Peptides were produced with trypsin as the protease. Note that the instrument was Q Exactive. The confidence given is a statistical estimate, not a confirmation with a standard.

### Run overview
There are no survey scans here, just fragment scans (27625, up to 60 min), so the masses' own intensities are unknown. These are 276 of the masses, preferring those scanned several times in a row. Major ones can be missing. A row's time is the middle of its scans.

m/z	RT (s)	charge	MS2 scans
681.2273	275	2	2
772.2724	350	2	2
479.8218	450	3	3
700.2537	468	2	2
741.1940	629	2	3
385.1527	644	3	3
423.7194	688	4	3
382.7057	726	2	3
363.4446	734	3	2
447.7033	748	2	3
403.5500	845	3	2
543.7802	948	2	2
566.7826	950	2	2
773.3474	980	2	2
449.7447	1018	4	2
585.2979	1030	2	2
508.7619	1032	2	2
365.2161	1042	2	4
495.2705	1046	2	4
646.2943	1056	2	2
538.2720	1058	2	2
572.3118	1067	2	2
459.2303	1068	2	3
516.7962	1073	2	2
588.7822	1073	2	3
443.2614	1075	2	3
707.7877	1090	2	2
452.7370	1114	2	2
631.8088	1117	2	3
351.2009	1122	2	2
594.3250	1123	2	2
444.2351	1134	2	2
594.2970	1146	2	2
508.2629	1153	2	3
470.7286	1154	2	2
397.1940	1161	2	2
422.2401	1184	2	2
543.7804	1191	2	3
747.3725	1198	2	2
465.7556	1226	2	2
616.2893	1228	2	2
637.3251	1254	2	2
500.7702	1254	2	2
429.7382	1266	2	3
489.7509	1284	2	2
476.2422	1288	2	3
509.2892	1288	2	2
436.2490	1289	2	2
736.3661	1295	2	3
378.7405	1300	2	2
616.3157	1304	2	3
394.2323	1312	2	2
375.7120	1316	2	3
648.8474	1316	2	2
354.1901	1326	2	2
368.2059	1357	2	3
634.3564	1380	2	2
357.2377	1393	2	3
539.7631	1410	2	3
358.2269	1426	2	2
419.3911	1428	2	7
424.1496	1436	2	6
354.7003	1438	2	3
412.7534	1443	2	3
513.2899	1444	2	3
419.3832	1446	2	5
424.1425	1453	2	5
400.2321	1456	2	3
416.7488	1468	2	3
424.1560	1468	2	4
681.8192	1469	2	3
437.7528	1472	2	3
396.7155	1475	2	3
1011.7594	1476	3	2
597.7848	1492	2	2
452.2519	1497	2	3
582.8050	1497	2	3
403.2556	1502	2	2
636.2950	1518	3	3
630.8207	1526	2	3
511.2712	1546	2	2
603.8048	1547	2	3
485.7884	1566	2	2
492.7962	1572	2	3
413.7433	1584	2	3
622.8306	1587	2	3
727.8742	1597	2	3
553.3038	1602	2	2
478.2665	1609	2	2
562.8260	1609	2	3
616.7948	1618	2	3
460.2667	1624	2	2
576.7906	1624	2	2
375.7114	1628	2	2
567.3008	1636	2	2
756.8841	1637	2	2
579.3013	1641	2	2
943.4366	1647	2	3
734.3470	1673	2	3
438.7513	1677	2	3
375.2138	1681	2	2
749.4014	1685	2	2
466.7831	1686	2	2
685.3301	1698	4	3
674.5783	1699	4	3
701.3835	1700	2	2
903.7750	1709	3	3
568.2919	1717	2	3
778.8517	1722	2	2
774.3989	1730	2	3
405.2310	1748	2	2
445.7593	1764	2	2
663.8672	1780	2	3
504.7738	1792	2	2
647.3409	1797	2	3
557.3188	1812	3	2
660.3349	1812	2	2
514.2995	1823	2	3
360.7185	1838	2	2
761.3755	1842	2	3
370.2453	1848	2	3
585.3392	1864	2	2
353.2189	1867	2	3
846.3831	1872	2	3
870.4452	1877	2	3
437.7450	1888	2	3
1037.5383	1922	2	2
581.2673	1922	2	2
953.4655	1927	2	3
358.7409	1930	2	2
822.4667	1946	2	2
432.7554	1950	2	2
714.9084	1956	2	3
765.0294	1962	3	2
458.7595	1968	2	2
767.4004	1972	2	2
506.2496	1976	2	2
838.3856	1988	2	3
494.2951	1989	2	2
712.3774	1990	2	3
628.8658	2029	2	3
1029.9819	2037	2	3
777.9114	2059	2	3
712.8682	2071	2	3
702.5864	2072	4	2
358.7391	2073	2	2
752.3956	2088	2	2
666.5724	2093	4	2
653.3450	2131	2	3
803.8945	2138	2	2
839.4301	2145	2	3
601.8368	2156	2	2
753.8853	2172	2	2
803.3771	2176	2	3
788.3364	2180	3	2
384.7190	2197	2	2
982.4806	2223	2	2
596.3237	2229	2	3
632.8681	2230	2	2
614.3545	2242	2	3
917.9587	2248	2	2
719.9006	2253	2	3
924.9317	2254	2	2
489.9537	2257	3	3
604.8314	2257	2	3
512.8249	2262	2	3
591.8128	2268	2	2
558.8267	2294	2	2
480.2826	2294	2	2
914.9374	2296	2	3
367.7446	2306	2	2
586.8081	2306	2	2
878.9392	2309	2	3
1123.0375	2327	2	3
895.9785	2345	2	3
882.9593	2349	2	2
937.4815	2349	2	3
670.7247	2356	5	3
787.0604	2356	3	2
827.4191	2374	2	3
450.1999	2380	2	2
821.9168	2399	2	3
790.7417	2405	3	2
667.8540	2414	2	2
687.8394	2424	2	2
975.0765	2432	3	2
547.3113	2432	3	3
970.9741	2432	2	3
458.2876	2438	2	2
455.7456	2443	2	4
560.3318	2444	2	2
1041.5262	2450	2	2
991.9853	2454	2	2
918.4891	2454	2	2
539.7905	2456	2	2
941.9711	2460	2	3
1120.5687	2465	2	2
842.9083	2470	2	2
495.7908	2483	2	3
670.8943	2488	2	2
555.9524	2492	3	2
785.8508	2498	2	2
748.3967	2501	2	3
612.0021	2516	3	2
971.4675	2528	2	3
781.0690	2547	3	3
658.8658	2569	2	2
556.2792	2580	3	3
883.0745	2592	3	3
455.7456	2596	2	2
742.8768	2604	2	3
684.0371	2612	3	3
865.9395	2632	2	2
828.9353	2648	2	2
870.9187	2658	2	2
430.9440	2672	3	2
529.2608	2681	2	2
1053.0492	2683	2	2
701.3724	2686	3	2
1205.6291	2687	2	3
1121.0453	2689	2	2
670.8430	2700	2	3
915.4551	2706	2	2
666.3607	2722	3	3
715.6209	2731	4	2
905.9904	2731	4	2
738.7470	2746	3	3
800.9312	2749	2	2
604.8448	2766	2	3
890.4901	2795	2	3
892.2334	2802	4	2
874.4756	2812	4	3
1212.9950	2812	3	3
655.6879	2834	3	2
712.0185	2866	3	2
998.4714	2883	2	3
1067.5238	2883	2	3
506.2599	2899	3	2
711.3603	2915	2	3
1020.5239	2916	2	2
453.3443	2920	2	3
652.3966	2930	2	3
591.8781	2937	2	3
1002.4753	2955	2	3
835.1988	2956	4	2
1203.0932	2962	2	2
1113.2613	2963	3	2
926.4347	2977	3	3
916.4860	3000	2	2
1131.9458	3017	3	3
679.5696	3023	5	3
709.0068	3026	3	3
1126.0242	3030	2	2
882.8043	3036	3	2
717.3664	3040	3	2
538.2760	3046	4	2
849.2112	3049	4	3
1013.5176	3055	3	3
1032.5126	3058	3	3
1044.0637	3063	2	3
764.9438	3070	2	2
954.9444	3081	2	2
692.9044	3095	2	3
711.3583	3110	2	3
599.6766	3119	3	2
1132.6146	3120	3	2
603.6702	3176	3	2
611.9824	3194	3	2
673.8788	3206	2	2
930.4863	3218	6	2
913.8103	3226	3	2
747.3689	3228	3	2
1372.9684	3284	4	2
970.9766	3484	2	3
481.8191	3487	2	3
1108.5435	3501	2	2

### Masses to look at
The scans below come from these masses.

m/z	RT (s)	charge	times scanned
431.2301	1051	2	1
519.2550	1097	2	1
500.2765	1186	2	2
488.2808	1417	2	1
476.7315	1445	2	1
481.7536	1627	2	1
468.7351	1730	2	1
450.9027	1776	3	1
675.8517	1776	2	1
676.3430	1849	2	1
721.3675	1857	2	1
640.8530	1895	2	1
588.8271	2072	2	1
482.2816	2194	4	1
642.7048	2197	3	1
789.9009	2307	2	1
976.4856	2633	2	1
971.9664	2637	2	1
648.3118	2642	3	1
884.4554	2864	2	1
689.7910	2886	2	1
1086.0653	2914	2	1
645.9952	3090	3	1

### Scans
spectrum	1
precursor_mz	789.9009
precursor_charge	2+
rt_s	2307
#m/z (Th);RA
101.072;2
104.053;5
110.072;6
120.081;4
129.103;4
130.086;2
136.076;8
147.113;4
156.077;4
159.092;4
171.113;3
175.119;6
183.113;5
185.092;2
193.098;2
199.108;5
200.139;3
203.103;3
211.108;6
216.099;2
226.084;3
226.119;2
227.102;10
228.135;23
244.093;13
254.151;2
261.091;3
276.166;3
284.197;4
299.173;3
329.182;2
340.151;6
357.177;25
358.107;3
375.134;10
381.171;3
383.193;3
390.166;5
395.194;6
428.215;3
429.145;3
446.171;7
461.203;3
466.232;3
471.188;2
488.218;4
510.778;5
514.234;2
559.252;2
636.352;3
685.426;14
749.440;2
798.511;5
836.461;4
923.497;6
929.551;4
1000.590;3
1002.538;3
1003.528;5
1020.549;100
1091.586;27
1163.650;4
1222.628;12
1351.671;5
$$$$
Labelled peaks: y1 = 175.119 | y2 = 276.166 | y5 = 636.352 | y7 = 836.461 | y8 = 923.497 | y9 = 1020.549 | y9^2 = 510.778 | y10 = 1091.586 | y11 = 1222.628 | y12 = 1351.671 | b2 = 228.135 | b3 = 357.177 | b4 = 488.218 | b5 = 559.252 | y9-H2O = 1002.538 | y9-NH3 = 1003.528 | b2-NH3 = 211.108 | b3-NH3 = 340.151 | b4-NH3 = 471.188 | a2 = 200.139 | a3 = 329.182 | int(PS) = 185.092 | int(NE-CO) = 216.099 | int(NE-H2O) = 226.084 | int(NE) = 244.093 | int(EM) = 261.091 | int(NEM) = 375.134 | int(NEMA) = 446.171 | Imm-M = 104.053 | Imm-F = 120.081
Likeliest peptide: LNEMAPSSLNFVTR
Conf.: 0.99
Runners-up: -
Apparently also in the isolation window: TSPEYAMLPAGTIVK/2 at m/z 789.42, with y1 = 147.113 | y7 = 685.426 | y8 = 798.511 | y9 = 929.551 | y10 = 1000.590 | y11 = 1163.650

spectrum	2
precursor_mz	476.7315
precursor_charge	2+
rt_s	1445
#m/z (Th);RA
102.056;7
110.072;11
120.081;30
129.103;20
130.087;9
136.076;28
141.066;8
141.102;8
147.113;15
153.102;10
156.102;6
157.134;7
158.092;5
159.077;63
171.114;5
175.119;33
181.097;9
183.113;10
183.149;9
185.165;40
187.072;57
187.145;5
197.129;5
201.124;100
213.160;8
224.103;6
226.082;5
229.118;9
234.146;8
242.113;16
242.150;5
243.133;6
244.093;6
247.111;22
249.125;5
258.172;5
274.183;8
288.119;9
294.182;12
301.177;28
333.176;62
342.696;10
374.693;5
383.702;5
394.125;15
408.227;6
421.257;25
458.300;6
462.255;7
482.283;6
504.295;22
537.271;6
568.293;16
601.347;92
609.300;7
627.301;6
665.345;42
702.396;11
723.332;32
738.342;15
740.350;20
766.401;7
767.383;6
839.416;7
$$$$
Labelled peaks: y1 = 175.119 | y3 = 421.257 | y4 = 568.293 | y5 = 665.345 | y5^2 = 333.176 | y6^2 = 383.702 | b2 = 187.072 | b3 = 288.119 | y1-NH3 = 158.092 | y4-CH4SO = 504.295 | y5-CH4SO = 601.347 | y5-CH4SO^2 = 301.177 | y6-CH4SO = 702.396 | y6-H2O^2 = 374.693 | a2 = 159.077 | Imm-F = 120.081
Likeliest peptide: DATPM[Oxidation]FVR
Conf.: 0.99
Runners-up: -

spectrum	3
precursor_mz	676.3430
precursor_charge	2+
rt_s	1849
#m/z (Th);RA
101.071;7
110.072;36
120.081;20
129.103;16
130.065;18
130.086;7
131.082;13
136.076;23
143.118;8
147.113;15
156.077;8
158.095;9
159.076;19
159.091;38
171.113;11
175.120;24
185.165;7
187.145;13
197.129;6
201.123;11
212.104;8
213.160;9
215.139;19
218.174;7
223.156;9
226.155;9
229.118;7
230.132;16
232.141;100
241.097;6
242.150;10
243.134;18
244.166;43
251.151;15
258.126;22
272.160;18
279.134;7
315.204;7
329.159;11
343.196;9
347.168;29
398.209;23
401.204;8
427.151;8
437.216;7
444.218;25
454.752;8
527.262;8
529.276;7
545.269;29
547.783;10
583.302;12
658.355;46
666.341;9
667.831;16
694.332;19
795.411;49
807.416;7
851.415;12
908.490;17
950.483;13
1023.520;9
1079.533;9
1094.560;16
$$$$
Labelled peaks: y1 = 175.120 | y2 = 232.141 | y3 = 347.168 | y4 = 444.218 | y5 = 545.269 | y6 = 658.355 | y7 = 795.411 | y7^2 = 398.209 | y8 = 908.490 | y8^2 = 454.752 | y9 = 1023.520 | y10 = 1094.560 | y10^2 = 547.783 | y11^2 = 583.302 | b2 = 258.126 | b3 = 329.159 | b6 = 694.332 | b7 = 807.416 | y1-NH3 = 158.095 | y5-H2O = 527.262 | a2 = 230.132 | a6 = 666.341 | p-NH3^2 = 667.831 | int(IT-CO) = 187.145 | int(IT-H2O) = 197.129 | int(DI-CO) = 201.123 | int(IT) = 215.139 | int(IH-CO) = 223.156 | int(DI) = 229.118 | int(IH) = 251.151 | int(ADIH) = 437.216 | Imm-H = 110.072 | Imm-W = 159.091
Likeliest peptide: WAADIHITPN[Deamidated]GR
Conf.: 0.99
Runners-up: -

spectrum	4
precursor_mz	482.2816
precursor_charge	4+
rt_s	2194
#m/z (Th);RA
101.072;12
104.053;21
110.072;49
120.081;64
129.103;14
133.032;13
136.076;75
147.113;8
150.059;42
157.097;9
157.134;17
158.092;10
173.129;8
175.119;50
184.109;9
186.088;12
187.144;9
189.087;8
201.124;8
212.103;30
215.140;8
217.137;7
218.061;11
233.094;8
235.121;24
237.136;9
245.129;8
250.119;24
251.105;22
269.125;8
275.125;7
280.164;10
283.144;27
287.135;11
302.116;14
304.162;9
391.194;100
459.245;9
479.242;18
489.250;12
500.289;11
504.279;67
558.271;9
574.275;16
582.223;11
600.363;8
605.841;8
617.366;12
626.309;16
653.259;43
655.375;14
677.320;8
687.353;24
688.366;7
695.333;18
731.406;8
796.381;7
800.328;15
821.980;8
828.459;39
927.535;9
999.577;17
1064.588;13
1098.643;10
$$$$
Labelled peaks: y1 = 175.119 | y2 = 304.162 | y3 = 391.194 | y4 = 504.279 | y5 = 617.366 | y6 = 731.406 | y7 = 828.459 | y8 = 927.535 | y9 = 1064.588 | b2 = 157.097 | b9 = 999.577 | b9^2 = 500.289 | b10 = 1098.643 | b12^2 = 655.375 | y1-NH3 = 158.092 | y2-NH3 = 287.135 | a2 = 129.103 | Imm-Q = 101.072 | Imm-H = 110.072
Likeliest peptide: VGQTLLLHHVPNILSER
Conf.: 0.99
Runners-up: -

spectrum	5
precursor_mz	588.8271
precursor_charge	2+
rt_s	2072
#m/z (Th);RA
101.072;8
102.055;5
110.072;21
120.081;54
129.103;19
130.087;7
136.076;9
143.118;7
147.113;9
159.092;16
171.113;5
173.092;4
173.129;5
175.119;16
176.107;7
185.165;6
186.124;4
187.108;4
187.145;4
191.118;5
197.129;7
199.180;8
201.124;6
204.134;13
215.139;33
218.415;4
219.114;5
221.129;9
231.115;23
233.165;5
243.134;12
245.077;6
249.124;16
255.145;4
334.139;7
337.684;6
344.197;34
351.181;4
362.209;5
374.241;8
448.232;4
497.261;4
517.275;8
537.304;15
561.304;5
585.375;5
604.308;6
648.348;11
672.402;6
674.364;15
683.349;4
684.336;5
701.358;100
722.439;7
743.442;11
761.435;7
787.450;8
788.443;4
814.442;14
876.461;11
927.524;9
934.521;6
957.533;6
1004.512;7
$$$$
Labelled peaks: y1 = 147.113 | y2 = 204.134 | y4 = 374.241 | y5 = 537.304 | y6 = 674.364 | y6^2 = 337.684 | y7 = 787.450 | y8 = 934.521 | b2 = 243.134 | y1-H2O = 129.103 | y1-NH3 = 130.087 | y2-H2O = 186.124 | y2-NH3 = 187.108 | a1 = 102.055 | a2 = 215.139 | a3 = 362.209 | Imm-H = 110.072 | Imm-F = 120.081 | Imm-Y = 136.076
Likeliest peptide: ELFLHYGIGK
Conf.: 0.99
Runners-up: -
Apparently also in the isolation window: FTILPSPTGSR/2 at m/z 588.32, with y1 = 175.119 | b2 = 249.124 | y5 = 517.275 | y6 = 604.308 | y7 = 701.358 | y8 = 814.442 | y9 = 927.524

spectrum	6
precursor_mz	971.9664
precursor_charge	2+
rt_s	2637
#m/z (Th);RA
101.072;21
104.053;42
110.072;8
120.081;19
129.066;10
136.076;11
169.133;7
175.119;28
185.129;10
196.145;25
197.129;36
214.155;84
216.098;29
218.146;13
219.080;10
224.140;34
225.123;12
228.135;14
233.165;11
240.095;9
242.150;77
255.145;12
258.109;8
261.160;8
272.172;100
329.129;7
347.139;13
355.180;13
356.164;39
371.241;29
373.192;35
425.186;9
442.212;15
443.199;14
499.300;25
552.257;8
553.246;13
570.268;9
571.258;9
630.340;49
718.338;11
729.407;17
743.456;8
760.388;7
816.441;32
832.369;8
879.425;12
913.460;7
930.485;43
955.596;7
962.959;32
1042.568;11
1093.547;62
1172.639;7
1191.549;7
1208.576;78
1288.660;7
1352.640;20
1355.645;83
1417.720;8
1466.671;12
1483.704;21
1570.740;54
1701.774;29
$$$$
Labelled peaks: y1 = 175.119 | y2 = 272.172 | y3 = 371.241 | y4 = 499.300 | y5 = 630.340 | y6 = 729.407 | y7 = 816.441 | y8 = 930.485 | y9 = 1093.547 | y10 = 1208.576 | y11 = 1355.645 | y12 = 1483.704 | y13 = 1570.740 | y14 = 1701.774 | b2 = 242.150 | b3 = 373.192 | y2-NH3 = 255.145 | y8-NH3 = 913.460 | y10-NH3 = 1191.549 | y12-NH3 = 1466.671 | b2-H2O = 224.140 | b2-NH3 = 225.123 | b3-H2O = 355.180 | b3-NH3 = 356.164 | b4-H2O = 442.212 | b4-NH3 = 443.199 | b5-H2O = 570.268 | b5-NH3 = 571.258 | b7-H2O = 832.369 | a1 = 101.072 | a2 = 214.155 | p-H2O^2 = 962.959 | int(VP-CO) = 169.133 | int(VP) = 197.129 | int(SQ) = 216.098 | int(MS) = 219.080 | int(QV) = 228.135 | int(MSQ-H2O) = 329.129 | int(MSQ) = 347.139 | Imm-M = 104.053 | Imm-F = 120.081 | Imm-Y = 136.076
Likeliest peptide: QLMSQFDYNSVMQVPR
Conf.: 0.99
Runners-up: -

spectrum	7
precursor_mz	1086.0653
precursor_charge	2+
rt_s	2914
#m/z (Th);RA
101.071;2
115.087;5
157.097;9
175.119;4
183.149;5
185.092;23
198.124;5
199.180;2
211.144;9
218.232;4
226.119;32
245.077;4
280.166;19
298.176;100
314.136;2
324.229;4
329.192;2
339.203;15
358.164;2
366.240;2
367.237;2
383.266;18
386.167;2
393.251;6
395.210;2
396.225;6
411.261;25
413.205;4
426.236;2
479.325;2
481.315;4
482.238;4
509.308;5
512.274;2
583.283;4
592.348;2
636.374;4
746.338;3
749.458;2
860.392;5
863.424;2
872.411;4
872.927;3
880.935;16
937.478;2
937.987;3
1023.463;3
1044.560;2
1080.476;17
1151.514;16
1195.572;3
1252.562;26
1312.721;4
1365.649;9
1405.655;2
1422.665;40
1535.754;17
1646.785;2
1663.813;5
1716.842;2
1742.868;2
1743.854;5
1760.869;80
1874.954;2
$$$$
Labelled peaks: y1 = 175.119 | y4 = 482.238 | y5 = 583.283 | y7 = 860.392 | y8 = 1023.463 | y9 = 1080.476 | y10 = 1151.514 | y11 = 1252.562 | y12 = 1365.649 | y13 = 1422.665 | y14 = 1535.754 | y15 = 1663.813 | y16 = 1760.869 | y16^2 = 880.935 | y17^2 = 937.478 | b2 = 185.092 | b3 = 298.176 | b4 = 411.261 | b6 = 636.374 | b7 = 749.458 | y15-NH3 = 1646.785 | y16-H2O = 1742.868 | b3-H2O = 280.166 | b4-H2O = 393.251 | a2 = 157.097 | a4 = 383.266 | int(PL-CO) = 183.149 | int(PQ-CO) = 198.124 | int(PL) = 211.144 | int(PQ) = 226.119 | int(PLL) = 324.229 | int(LPQ) = 339.203 | int(PQLG) = 396.225 | int(PQLGL) = 509.308 | Imm-Q = 101.071 | y17^2 isotope = 937.987
Likeliest peptide: SPLLPQLGLTAGYNYTSGYR
Conf.: 0.99
Runners-up: -

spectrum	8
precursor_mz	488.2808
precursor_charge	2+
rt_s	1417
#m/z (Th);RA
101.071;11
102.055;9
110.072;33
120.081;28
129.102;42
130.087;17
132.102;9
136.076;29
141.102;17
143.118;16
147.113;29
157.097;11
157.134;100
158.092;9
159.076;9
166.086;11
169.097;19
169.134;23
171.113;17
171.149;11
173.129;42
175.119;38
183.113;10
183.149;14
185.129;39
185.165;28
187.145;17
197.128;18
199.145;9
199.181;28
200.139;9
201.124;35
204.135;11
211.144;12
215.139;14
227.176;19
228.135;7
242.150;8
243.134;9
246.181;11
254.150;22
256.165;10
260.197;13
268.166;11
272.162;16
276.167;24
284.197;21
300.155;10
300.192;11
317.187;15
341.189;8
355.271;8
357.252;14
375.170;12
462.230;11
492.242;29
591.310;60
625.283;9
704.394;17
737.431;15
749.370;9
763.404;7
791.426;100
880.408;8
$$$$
Labelled peaks: y1 = 175.119 | y2 = 276.167 | y4 = 492.242 | y5 = 591.310 | y6 = 704.394 | y7 = 791.426 | b2 = 185.129 | b3 = 272.162 | y1-NH3 = 158.092 | b3-H2O = 254.150 | a2 = 157.134 | int(SIV) = 300.192 | Imm-E = 102.055
Likeliest peptide: AISIVSETR
Conf.: 0.90
Runners-up: -

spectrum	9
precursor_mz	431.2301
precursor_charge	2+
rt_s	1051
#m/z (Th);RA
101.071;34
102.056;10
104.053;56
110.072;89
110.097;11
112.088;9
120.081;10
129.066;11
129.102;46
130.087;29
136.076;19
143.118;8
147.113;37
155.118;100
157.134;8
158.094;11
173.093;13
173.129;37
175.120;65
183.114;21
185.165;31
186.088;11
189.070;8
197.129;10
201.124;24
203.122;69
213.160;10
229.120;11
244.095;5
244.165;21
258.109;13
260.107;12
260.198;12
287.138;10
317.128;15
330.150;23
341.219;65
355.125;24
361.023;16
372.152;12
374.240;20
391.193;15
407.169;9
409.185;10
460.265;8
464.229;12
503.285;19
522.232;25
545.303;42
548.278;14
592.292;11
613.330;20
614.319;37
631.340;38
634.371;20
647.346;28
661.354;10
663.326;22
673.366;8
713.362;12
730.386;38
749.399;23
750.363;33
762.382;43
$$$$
Labelled peaks: y1 = 147.113 | y2 = 260.198 | y3 = 374.240 | y4 = 503.285 | y5 = 631.340 | y6 = 762.382 | y1-H2O = 129.102 | y1-NH3 = 130.087 | y5-H2O = 613.330 | y5-NH3 = 614.319 | a2 = 203.122 | int(QEN) = 372.152 | Imm-Q = 101.071 | Imm-E = 102.056 | Imm-M = 104.053
Likeliest peptide: VMQENLK
Conf.: 0.98
Runners-up: -

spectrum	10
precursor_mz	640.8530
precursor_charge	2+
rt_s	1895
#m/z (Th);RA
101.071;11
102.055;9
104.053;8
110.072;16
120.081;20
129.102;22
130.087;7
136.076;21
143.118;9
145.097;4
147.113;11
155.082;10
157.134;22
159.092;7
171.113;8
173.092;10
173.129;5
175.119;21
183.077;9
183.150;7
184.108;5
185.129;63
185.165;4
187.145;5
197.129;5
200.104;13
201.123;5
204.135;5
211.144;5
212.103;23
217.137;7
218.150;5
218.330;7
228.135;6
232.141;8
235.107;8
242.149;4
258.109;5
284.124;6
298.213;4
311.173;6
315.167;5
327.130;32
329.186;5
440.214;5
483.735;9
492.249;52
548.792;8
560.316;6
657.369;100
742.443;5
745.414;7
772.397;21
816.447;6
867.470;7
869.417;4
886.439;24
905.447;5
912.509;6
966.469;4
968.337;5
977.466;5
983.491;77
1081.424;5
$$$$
Labelled peaks: y1 = 175.119 | y2 = 232.141 | y5 = 560.316 | y6 = 657.369 | y6^2 = 329.186 | y7 = 772.397 | y8 = 886.439 | y9 = 983.491 | y9^2 = 492.249 | y10^2 = 548.792 | b2 = 185.129 | b3 = 298.213 | y8-NH3 = 869.417 | y9-NH3 = 966.469 | y9-NH3^2 = 483.735 | a2 = 157.134 | int(LG-CO) = 143.118 | int(LG) = 171.113 | int(LP-CO) = 183.150 | int(PN-CO) = 184.108 | int(LP) = 211.144 | int(PN) = 212.103 | int(NL) = 228.135 | int(PND) = 327.130 | int(LPND) = 440.214
Likeliest peptide: IALPNDPTNLGR
Conf.: 0.99
Runners-up: -

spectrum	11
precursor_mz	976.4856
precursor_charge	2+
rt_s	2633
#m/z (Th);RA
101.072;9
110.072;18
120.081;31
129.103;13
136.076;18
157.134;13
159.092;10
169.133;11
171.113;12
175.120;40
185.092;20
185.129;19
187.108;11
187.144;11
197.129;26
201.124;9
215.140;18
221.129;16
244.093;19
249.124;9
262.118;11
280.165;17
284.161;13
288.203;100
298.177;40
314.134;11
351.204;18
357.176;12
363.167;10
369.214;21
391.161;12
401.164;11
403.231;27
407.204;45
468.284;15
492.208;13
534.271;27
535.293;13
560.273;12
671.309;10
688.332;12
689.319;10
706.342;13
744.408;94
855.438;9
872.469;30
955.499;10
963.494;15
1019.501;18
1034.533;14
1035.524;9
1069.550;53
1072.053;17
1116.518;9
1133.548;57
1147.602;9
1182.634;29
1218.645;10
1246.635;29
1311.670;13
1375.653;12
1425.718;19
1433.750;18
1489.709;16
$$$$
Labelled peaks: y1 = 175.120 | y2 = 288.203 | y3 = 403.231 | y4 = 534.271 | y6 = 744.408 | y7 = 872.469 | y8 = 1019.501 | y9 = 1133.548 | y10 = 1246.635 | y12 = 1489.709 | b2 = 215.140 | b6 = 706.342 | y7-NH3 = 855.438 | y8-CH4SO = 955.499 | y9-CH4SO = 1069.550 | y9-NH3 = 1116.518 | y10-CH4SO = 1182.634 | y11-CH4SO = 1311.670 | y12-CH4SO = 1425.718 | b2-H2O = 197.129 | b3-H2O = 298.177 | b5-NH3 = 560.273 | b6-NH3 = 689.319 | a2 = 187.144 | int(TF-CO) = 221.129 | int(NE) = 244.093 | int(TF) = 249.124 | int(FN) = 262.118 | int(NEI) = 357.176 | int(TFN) = 363.167 | int(FNE) = 391.161 | int(TFNE) = 492.208 | Imm-Q = 101.072 | Imm-F = 120.081
Likeliest peptide: LTTFNEINM[Oxidation]QPIMDLR
Conf.: 0.99
Runners-up: -

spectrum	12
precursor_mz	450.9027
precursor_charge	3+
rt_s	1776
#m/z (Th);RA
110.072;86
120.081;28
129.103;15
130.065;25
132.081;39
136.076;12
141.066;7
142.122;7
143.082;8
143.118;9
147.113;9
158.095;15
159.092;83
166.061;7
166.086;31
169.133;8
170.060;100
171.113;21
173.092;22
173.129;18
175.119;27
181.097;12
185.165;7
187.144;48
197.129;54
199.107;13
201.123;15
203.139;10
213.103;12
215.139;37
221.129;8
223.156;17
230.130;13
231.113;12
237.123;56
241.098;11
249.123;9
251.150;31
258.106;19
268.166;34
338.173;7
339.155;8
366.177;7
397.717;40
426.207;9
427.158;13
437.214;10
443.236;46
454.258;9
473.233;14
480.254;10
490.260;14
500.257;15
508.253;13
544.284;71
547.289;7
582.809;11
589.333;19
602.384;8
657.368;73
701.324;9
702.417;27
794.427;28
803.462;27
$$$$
Against scan 3, the neutral mass is about 0.99 Da lighter. The peaks in common include scan 3's y1. Moved by the same mass, divided by the ion's charge: that scan's y4 to 443.236, y5 to 544.284, y6 to 657.368, y7 to 794.427, y7^2 to 397.717.
Labelled peaks: y1 = 175.119 | y4 = 443.236 | y5 = 544.284 | y6 = 657.368 | y7 = 794.427 | y7^2 = 397.717 | y8^2 = 454.258 | y10^2 = 547.289 | y11^2 = 582.809 | y4-NH3 = 426.207 | a2 = 230.130 | int(DIH) = 366.177 | int(ADIH) = 437.214 | Imm-H = 110.072 | Imm-W = 159.092
Likeliest peptide: WAADIHITPNGR
Conf.: 0.99
Runners-up: -

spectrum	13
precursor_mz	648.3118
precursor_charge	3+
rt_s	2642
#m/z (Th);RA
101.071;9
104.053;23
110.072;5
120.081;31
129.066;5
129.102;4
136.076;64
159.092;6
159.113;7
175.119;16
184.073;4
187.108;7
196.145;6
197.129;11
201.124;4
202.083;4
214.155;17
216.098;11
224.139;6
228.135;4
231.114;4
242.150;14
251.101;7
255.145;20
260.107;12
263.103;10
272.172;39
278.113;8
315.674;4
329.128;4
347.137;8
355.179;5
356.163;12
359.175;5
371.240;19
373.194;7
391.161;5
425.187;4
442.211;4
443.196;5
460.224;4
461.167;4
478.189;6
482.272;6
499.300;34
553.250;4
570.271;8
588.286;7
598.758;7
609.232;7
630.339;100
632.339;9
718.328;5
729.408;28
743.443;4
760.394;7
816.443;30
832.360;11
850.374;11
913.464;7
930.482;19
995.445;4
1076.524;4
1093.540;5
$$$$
Same neutral mass as scan 6, in a different charge state and at about the same time. Shared peaks include scan 6's y2, y3, y4, y5, y6, y7, y8 and y9.
Labelled peaks: y1 = 175.119 | y2 = 272.172 | y3 = 371.240 | y4 = 499.300 | y5 = 630.339 | y5^2 = 315.674 | y6 = 729.408 | y7 = 816.443 | y8 = 930.482 | y9 = 1093.540 | b2 = 242.150 | b3 = 373.194 | b4 = 460.224 | b5 = 588.286 | b7 = 850.374 | y2-NH3 = 255.145 | y4-NH3 = 482.272 | y8-NH3 = 913.464 | y9-NH3 = 1076.524 | b2-H2O = 224.139 | b3-H2O = 355.179 | b3-NH3 = 356.163 | b4-H2O = 442.211 | b4-NH3 = 443.196 | b5-H2O = 570.271 | b6-NH3 = 718.328 | b7-H2O = 832.360 | a1 = 101.071 | a2 = 214.155 | int(SV-CO) = 159.113 | int(NS-H2O) = 184.073 | int(SV) = 187.108 | int(VP) = 197.129 | int(NS) = 202.083 | int(SQ) = 216.098 | int(QV) = 228.135 | int(VM) = 231.114 | int(MQ) = 260.107 | int(FD) = 263.103 | int(YN) = 278.113 | int(MSQ-H2O) = 329.128 | int(MSQ) = 347.137 | int(VMQ) = 359.175 | int(QFD) = 391.161 | Imm-M = 104.053 | Imm-F = 120.081 | Imm-Y = 136.076
Likeliest peptide: QLMSQFDYNSVMQVPR
Conf.: 0.99
Runners-up: -

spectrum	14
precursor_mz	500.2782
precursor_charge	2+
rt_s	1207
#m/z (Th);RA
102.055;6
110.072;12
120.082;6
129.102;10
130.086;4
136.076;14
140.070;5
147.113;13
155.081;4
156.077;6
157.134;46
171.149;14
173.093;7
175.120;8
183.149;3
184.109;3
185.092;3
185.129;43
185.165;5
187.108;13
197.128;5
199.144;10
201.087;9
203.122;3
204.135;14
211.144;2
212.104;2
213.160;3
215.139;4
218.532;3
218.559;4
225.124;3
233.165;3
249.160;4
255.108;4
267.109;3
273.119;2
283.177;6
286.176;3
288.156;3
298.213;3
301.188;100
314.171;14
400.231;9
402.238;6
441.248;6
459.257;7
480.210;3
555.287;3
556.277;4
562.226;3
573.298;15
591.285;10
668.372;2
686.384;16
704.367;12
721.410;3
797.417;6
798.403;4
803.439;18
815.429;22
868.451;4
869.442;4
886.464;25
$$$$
Labelled peaks: y1 = 147.113 | y2 = 204.135 | y3 = 301.188 | y4 = 402.238 | y5 = 459.257 | y6 = 573.298 | y7 = 686.384 | y8 = 815.429 | y9 = 886.464 | b2 = 185.129 | b3 = 314.171 | y1-H2O = 129.102 | y1-NH3 = 130.086 | y2-NH3 = 187.108 | y3-H2O = 283.177 | y5-H2O = 441.248 | y6-H2O = 555.287 | y6-NH3 = 556.277 | y7-H2O = 668.372 | y8-H2O = 797.417 | y8-NH3 = 798.403 | y9-H2O = 868.451 | y9-NH3 = 869.442 | a2 = 157.134 | a3 = 286.176 | int(PG) = 155.081 | int(AE-CO) = 173.093 | int(AE) = 201.087 | int(NGT-H2O) = 255.108 | int(NGT) = 273.119 | Imm-E = 102.055
Likeliest peptide: IAELNGTPGK
Conf.: 0.99
Runners-up: -

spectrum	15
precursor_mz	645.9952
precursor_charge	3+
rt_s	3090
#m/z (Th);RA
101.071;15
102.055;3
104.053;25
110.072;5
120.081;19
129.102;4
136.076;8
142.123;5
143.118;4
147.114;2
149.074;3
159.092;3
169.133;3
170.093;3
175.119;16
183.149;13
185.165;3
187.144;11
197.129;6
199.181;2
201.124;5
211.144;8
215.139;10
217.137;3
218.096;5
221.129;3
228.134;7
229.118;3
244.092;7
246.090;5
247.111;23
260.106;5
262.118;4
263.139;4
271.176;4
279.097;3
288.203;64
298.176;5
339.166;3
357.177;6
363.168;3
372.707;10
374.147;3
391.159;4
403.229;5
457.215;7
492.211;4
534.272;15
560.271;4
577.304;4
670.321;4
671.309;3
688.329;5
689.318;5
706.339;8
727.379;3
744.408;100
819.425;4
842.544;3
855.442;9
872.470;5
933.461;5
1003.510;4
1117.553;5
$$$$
Relative to scan 11, this peptide measures about 15.99 Da lighter. Shared peaks include that scan's b2, b6, y1, y2, y3, y4, y6 and y7. Shifted by that mass: that scan's y8 to 1003.510, y9 to 1117.553.
Labelled peaks: y1 = 175.119 | y2 = 288.203 | y3 = 403.229 | y4 = 534.272 | y6 = 744.408 | y6^2 = 372.707 | y7 = 872.470 | y8 = 1003.510 | y9 = 1117.553 | b2 = 215.139 | b5 = 577.304 | b6 = 706.339 | b7 = 819.425 | b8 = 933.461 | y2-NH3 = 271.176 | y6-NH3 = 727.379 | y7-NH3 = 855.442 | b2-H2O = 197.129 | b3-H2O = 298.176 | b5-NH3 = 560.271 | b6-H2O = 688.329 | b6-NH3 = 689.318 | a2 = 187.144 | int(PI-CO) = 183.149 | int(DL-CO) = 201.124 | int(PI) = 211.144 | int(NM-CO) = 218.096 | int(IN) = 228.134 | int(DL) = 229.118 | int(NE) = 244.092 | int(NM) = 246.090 | int(MQ) = 260.106 | int(FN) = 262.118 | int(NEI-H2O) = 339.166 | int(NEI) = 357.177 | int(TFN) = 363.168 | int(NMQ) = 374.147 | int(FNE) = 391.159 | int(PIMD) = 457.215 | int(TFNE) = 492.211 | Imm-Q = 101.071 | Imm-E = 102.055 | Imm-M = 104.053 | Imm-F = 120.081
Likeliest peptide: LTTFNEINMQPIMDLR
Conf.: 0.99
Runners-up: -

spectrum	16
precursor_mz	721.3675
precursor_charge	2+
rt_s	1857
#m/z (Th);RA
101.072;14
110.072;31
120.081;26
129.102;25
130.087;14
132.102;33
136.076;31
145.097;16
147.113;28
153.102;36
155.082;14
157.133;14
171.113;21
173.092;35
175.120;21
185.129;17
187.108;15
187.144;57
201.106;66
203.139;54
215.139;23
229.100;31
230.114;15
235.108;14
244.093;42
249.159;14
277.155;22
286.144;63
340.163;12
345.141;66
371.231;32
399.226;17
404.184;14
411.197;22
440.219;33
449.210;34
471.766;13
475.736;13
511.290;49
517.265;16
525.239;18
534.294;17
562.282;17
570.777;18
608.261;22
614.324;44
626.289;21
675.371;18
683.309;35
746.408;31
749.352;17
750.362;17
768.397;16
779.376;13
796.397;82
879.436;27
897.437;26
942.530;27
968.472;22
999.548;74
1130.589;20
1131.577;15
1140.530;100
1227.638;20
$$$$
Labelled peaks: y1 = 132.102 | y2 = 203.139 | b3 = 340.163 | b4 = 411.197 | b5 = 525.239 | b6 = 626.289 | b7 = 683.309 | b8 = 796.397 | b9 = 897.437 | b10 = 968.472 | b12 = 1140.530 | b12^2 = 570.777 | y2-H2O = 185.129 | y4-H2O = 399.226 | b8-NH3 = 779.376 | b9-H2O = 879.436 | b9-H2O^2 = 440.219 | b10-H2O^2 = 475.736 | a8 = 768.397 | int(TAG) = 230.114 | int(AGD) = 244.093 | int(TAGD) = 345.141 | Imm-H = 110.072
Likeliest peptide: TTHANTGITAGDVAL
Conf.: 0.50
Runners-up: TTHANTGITAGDVAI (confidence 0.50)
The sequence fits with Ile and with Leu.

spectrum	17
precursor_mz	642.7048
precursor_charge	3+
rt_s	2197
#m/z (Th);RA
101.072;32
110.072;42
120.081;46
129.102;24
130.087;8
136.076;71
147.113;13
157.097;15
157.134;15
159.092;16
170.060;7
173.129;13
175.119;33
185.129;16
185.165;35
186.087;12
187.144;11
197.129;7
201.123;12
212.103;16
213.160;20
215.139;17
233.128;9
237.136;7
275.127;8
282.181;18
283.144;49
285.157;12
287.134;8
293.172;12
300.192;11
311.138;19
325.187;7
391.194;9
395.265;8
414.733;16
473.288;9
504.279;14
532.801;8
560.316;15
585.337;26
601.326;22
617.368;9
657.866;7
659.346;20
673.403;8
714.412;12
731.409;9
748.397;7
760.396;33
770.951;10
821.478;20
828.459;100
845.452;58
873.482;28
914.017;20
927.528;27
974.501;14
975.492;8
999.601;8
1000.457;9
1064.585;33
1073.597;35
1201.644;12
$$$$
The same neutral mass as scan 4, in a different charge state and at about the same time. Recurring here: that scan's y1, y3, y4, y5, y6, y7, y8 and y9.
Labelled peaks: y1 = 175.119 | y3 = 391.194 | y4 = 504.279 | y5 = 617.368 | y6 = 731.409 | y7 = 828.459 | y7^2 = 414.733 | y8 = 927.528 | y9 = 1064.585 | y9^2 = 532.801 | y10 = 1201.644 | y10^2 = 601.326 | y11^2 = 657.866 | y12^2 = 714.412 | y13^2 = 770.951 | y14^2 = 821.478 | y16^2 = 914.017 | b2 = 157.097 | b3 = 285.157 | y2-NH3 = 287.134 | a2 = 129.102 | int(PNI) = 325.187 | Imm-Q = 101.072 | Imm-H = 110.072
Likeliest peptide: VGQTLLLHHVPNILSER
Conf.: 0.99
Runners-up: -

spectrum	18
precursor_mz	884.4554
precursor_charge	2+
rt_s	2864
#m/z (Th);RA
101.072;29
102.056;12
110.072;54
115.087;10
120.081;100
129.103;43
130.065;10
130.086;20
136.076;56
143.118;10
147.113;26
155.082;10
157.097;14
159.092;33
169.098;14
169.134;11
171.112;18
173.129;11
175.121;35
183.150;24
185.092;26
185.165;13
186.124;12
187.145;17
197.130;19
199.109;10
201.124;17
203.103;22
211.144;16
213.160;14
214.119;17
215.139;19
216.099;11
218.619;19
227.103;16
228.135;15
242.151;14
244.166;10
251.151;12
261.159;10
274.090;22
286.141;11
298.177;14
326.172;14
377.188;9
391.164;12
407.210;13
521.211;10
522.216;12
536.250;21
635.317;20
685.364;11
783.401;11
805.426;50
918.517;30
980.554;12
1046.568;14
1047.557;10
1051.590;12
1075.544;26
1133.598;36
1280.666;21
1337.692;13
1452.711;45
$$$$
Labelled peaks: y1 = 175.121 | y3 = 407.210 | y4 = 536.250 | y5 = 635.317 | y7 = 805.426 | y8 = 918.517 | y9 = 1046.568 | y11 = 1280.666 | y12 = 1337.692 | y13 = 1452.711 | y14^2 = 783.401 | b2 = 203.103 | b11 = 1133.598 | b2-H2O = 185.092 | b3-H2O = 298.177 | int(IN[Deamidated]G) = 286.141 | Imm-Q = 101.072 | Imm-E = 102.056 | Imm-F = 120.081
Likeliest peptide: TTIN[Deamidated]GFSQLGLVEMTR
Conf.: 0.99
Runners-up: -

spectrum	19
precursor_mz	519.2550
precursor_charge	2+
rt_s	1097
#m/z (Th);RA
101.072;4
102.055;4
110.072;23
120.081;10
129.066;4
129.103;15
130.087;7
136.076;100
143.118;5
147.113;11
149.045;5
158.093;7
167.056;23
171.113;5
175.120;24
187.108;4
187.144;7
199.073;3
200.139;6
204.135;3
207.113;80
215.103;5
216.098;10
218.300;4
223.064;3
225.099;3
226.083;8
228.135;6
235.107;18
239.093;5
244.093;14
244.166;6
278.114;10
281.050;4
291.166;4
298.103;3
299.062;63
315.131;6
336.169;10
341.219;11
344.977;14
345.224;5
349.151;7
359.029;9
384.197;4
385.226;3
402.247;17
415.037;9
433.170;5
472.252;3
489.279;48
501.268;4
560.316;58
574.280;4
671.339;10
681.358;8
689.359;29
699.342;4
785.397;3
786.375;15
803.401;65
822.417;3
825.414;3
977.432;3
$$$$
Labelled peaks: y1 = 175.120 | y3 = 345.224 | y4 = 402.247 | y5 = 489.279 | y6 = 560.316 | y7 = 689.359 | y8 = 803.401 | b2 = 235.107 | b3 = 349.151 | y1-NH3 = 158.093 | y5-NH3 = 472.252 | y8-H2O = 785.397 | y8-NH3 = 786.375 | a2 = 207.113 | int(GL-CO) = 143.118 | int(GL) = 171.113 | int(ASG) = 216.098 | int(NE-H2O) = 226.083 | int(GGL) = 228.135 | int(NE) = 244.093 | int(YN) = 278.114 | int(NEA) = 315.131 | Imm-E = 102.055 | Imm-Y = 136.076
Likeliest peptide: AYNEASGGLR
Conf.: 0.99
Runners-up: -

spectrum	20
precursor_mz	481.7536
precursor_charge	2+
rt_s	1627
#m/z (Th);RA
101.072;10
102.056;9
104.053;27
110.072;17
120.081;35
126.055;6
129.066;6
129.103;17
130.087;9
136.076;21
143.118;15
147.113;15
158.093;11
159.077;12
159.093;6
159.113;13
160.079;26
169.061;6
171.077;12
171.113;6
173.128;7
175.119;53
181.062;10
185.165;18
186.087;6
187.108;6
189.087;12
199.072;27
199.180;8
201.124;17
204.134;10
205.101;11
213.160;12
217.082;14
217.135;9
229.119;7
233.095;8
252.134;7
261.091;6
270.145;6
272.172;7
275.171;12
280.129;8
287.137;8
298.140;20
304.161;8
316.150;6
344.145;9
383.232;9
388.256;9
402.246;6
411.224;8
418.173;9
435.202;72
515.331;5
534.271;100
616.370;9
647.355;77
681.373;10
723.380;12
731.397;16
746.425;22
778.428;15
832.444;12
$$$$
Labelled peaks: y1 = 175.119 | y2 = 304.161 | y3 = 435.202 | y4 = 534.271 | y5 = 647.355 | y6 = 746.425 | b2 = 217.082 | b3 = 316.150 | y1-NH3 = 158.093 | y2-NH3 = 287.137 | y3-NH3 = 418.173 | b2-H2O = 199.072 | b3-H2O = 298.140 | b4-H2O = 411.224 | a1 = 102.056 | a2 = 189.087 | int(SV-CO) = 159.113 | int(VL-CO) = 185.165 | int(SV) = 187.108 | int(VL) = 213.160 | int(ME) = 261.091 | Imm-M = 104.053
Likeliest peptide: ESVLVMER
Conf.: 0.99
Runners-up: -
Apparently also in the isolation window: MTDLDLAGK/2 at m/z 482.25, with y1 = 147.113 | y2 = 204.134 | b2 = 233.095 | y3 = 275.171 | y4 = 388.256 | y6 = 616.370 | y7 = 731.397 | y8 = 832.444

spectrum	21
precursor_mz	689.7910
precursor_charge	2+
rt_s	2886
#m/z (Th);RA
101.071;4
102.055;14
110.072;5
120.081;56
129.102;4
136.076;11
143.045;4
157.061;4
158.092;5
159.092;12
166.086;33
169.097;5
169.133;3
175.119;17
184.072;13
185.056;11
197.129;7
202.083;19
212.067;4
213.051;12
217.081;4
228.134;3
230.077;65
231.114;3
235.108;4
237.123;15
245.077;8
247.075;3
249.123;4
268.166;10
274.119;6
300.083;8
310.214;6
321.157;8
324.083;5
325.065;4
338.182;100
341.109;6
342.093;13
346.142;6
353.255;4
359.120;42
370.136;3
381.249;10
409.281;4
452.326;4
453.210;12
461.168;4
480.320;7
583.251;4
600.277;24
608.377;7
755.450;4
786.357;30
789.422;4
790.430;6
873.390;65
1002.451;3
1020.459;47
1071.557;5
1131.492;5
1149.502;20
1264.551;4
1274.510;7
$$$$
Labelled peaks: y1 = 175.119 | y2 = 338.182 | y3 = 453.210 | y4 = 600.277 | y5 = 786.357 | y6 = 873.390 | y7 = 1020.459 | y8 = 1149.502 | b2 = 230.077 | b3 = 359.120 | y1-NH3 = 158.092 | y2-NH3 = 321.157 | y4-NH3 = 583.251 | y7-H2O = 1002.451 | y8-H2O = 1131.492 | b2-H2O = 212.067 | b2-NH3 = 213.051 | b3-H2O = 341.109 | b3-NH3 = 342.093 | a2 = 202.083 | int(DE-CO) = 217.081 | int(FS) = 235.108 | int(DE) = 245.077 | int(SW) = 274.119 | Imm-E = 102.055 | Imm-F = 120.081 | Imm-Y = 136.076 | Imm-W = 159.092
Likeliest peptide: NDEFSWFDYR
Conf.: 0.99
Runners-up: -

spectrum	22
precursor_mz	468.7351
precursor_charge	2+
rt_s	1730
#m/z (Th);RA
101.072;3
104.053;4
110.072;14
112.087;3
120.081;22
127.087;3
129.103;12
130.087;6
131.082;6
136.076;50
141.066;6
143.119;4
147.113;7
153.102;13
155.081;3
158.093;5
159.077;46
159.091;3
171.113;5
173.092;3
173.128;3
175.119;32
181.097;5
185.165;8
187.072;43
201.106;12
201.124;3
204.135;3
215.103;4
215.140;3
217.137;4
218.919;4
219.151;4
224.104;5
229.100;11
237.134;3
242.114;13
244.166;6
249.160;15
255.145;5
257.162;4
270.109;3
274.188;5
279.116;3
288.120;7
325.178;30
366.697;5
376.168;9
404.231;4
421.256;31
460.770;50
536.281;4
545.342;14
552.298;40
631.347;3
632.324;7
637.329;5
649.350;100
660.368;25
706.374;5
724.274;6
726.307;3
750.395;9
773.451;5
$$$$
Against scan 2, the neutral mass is about 15.99 Da lighter. The peaks in common include scan 2's b2, b3, y1 and y3. Shifted by that mass, divided by the ion's charge: scan 2's y4 to 552.298, y5 to 649.350, y5^2 to 325.178.
Labelled peaks: y1 = 175.119 | y2 = 274.188 | y3 = 421.256 | y4 = 552.298 | y5 = 649.350 | y5^2 = 325.178 | y6 = 750.395 | b2 = 187.072 | b3 = 288.120 | y1-NH3 = 158.093 | y2-NH3 = 257.162 | y3-NH3 = 404.231 | y5-NH3 = 632.324 | y6-H2O^2 = 366.697 | b3-H2O = 270.109 | a2 = 159.077 | int(AT-H2O) = 155.081 | int(AT) = 173.092 | int(PM-CO) = 201.106 | int(PM) = 229.100 | int(MF) = 279.116 | int(PMF) = 376.168 | Imm-M = 104.053 | Imm-R-NH3 = 112.087 | Imm-F = 120.081
Likeliest peptide: DATPMFVR
Conf.: 0.99
Runners-up: -

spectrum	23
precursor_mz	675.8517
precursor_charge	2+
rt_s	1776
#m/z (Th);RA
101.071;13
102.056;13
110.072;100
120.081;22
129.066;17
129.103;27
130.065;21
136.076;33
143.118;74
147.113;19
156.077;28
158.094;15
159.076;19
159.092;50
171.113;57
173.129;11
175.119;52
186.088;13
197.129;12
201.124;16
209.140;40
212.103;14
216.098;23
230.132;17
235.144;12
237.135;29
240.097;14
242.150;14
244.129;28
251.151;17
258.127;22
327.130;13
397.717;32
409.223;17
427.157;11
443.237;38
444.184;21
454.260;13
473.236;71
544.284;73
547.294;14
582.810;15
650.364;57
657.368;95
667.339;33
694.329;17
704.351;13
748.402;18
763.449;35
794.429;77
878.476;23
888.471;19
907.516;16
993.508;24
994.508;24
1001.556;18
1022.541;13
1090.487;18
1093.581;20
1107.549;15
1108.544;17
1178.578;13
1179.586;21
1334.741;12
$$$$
The same neutral mass as scan 12, at another charge and at about the same time. Recurring here: scan 12's y4, y5, y6, y7, y7^2, y8^2, y10^2 and y11^2.
Labelled peaks: y1 = 175.119 | y4 = 443.237 | y5 = 544.284 | y6 = 657.368 | y7 = 794.429 | y7^2 = 397.717 | y8 = 907.516 | y8^2 = 454.260 | y9 = 1022.541 | y10 = 1093.581 | y10^2 = 547.294 | y11^2 = 582.810 | b2 = 258.127 | b4 = 444.184 | b6 = 694.329 | y1-NH3 = 158.094 | a2 = 230.132 | p-NH3^2 = 667.339 | int(PN) = 212.103 | int(IH) = 251.151 | Imm-H = 110.072 | Imm-W = 159.092
Likeliest peptide: WAADIHITPNGR
Conf.: 0.99
Runners-up: -

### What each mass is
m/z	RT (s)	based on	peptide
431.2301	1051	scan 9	VMQENLK
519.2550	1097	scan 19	AYNEASGGLR
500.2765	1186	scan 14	IAELNGTPGK
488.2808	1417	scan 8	AISIVSETR
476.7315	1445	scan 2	DATPM[Oxidation]FVR
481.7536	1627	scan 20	ESVLVMER
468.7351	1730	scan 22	DATPMFVR
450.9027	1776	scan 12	WAADIHITPNGR
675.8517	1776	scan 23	WAADIHITPNGR
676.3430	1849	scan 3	WAADIHITPN[Deamidated]GR
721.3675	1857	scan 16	TTHANTGITAGDVAL (I or L uncertain)
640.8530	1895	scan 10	IALPNDPTNLGR
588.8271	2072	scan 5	ELFLHYGIGK
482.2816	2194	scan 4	VGQTLLLHHVPNILSER
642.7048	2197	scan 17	VGQTLLLHHVPNILSER
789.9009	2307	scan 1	LNEMAPSSLNFVTR
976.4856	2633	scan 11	LTTFNEINM[Oxidation]QPIMDLR
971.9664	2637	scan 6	QLMSQFDYNSVMQVPR
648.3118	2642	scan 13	QLMSQFDYNSVMQVPR
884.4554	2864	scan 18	TTIN[Deamidated]GFSQLGLVEMTR
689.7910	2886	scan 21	NDEFSWFDYR
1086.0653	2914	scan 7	SPLLPQLGLTAGYNYTSGYR
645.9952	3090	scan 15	LTTFNEINMQPIMDLR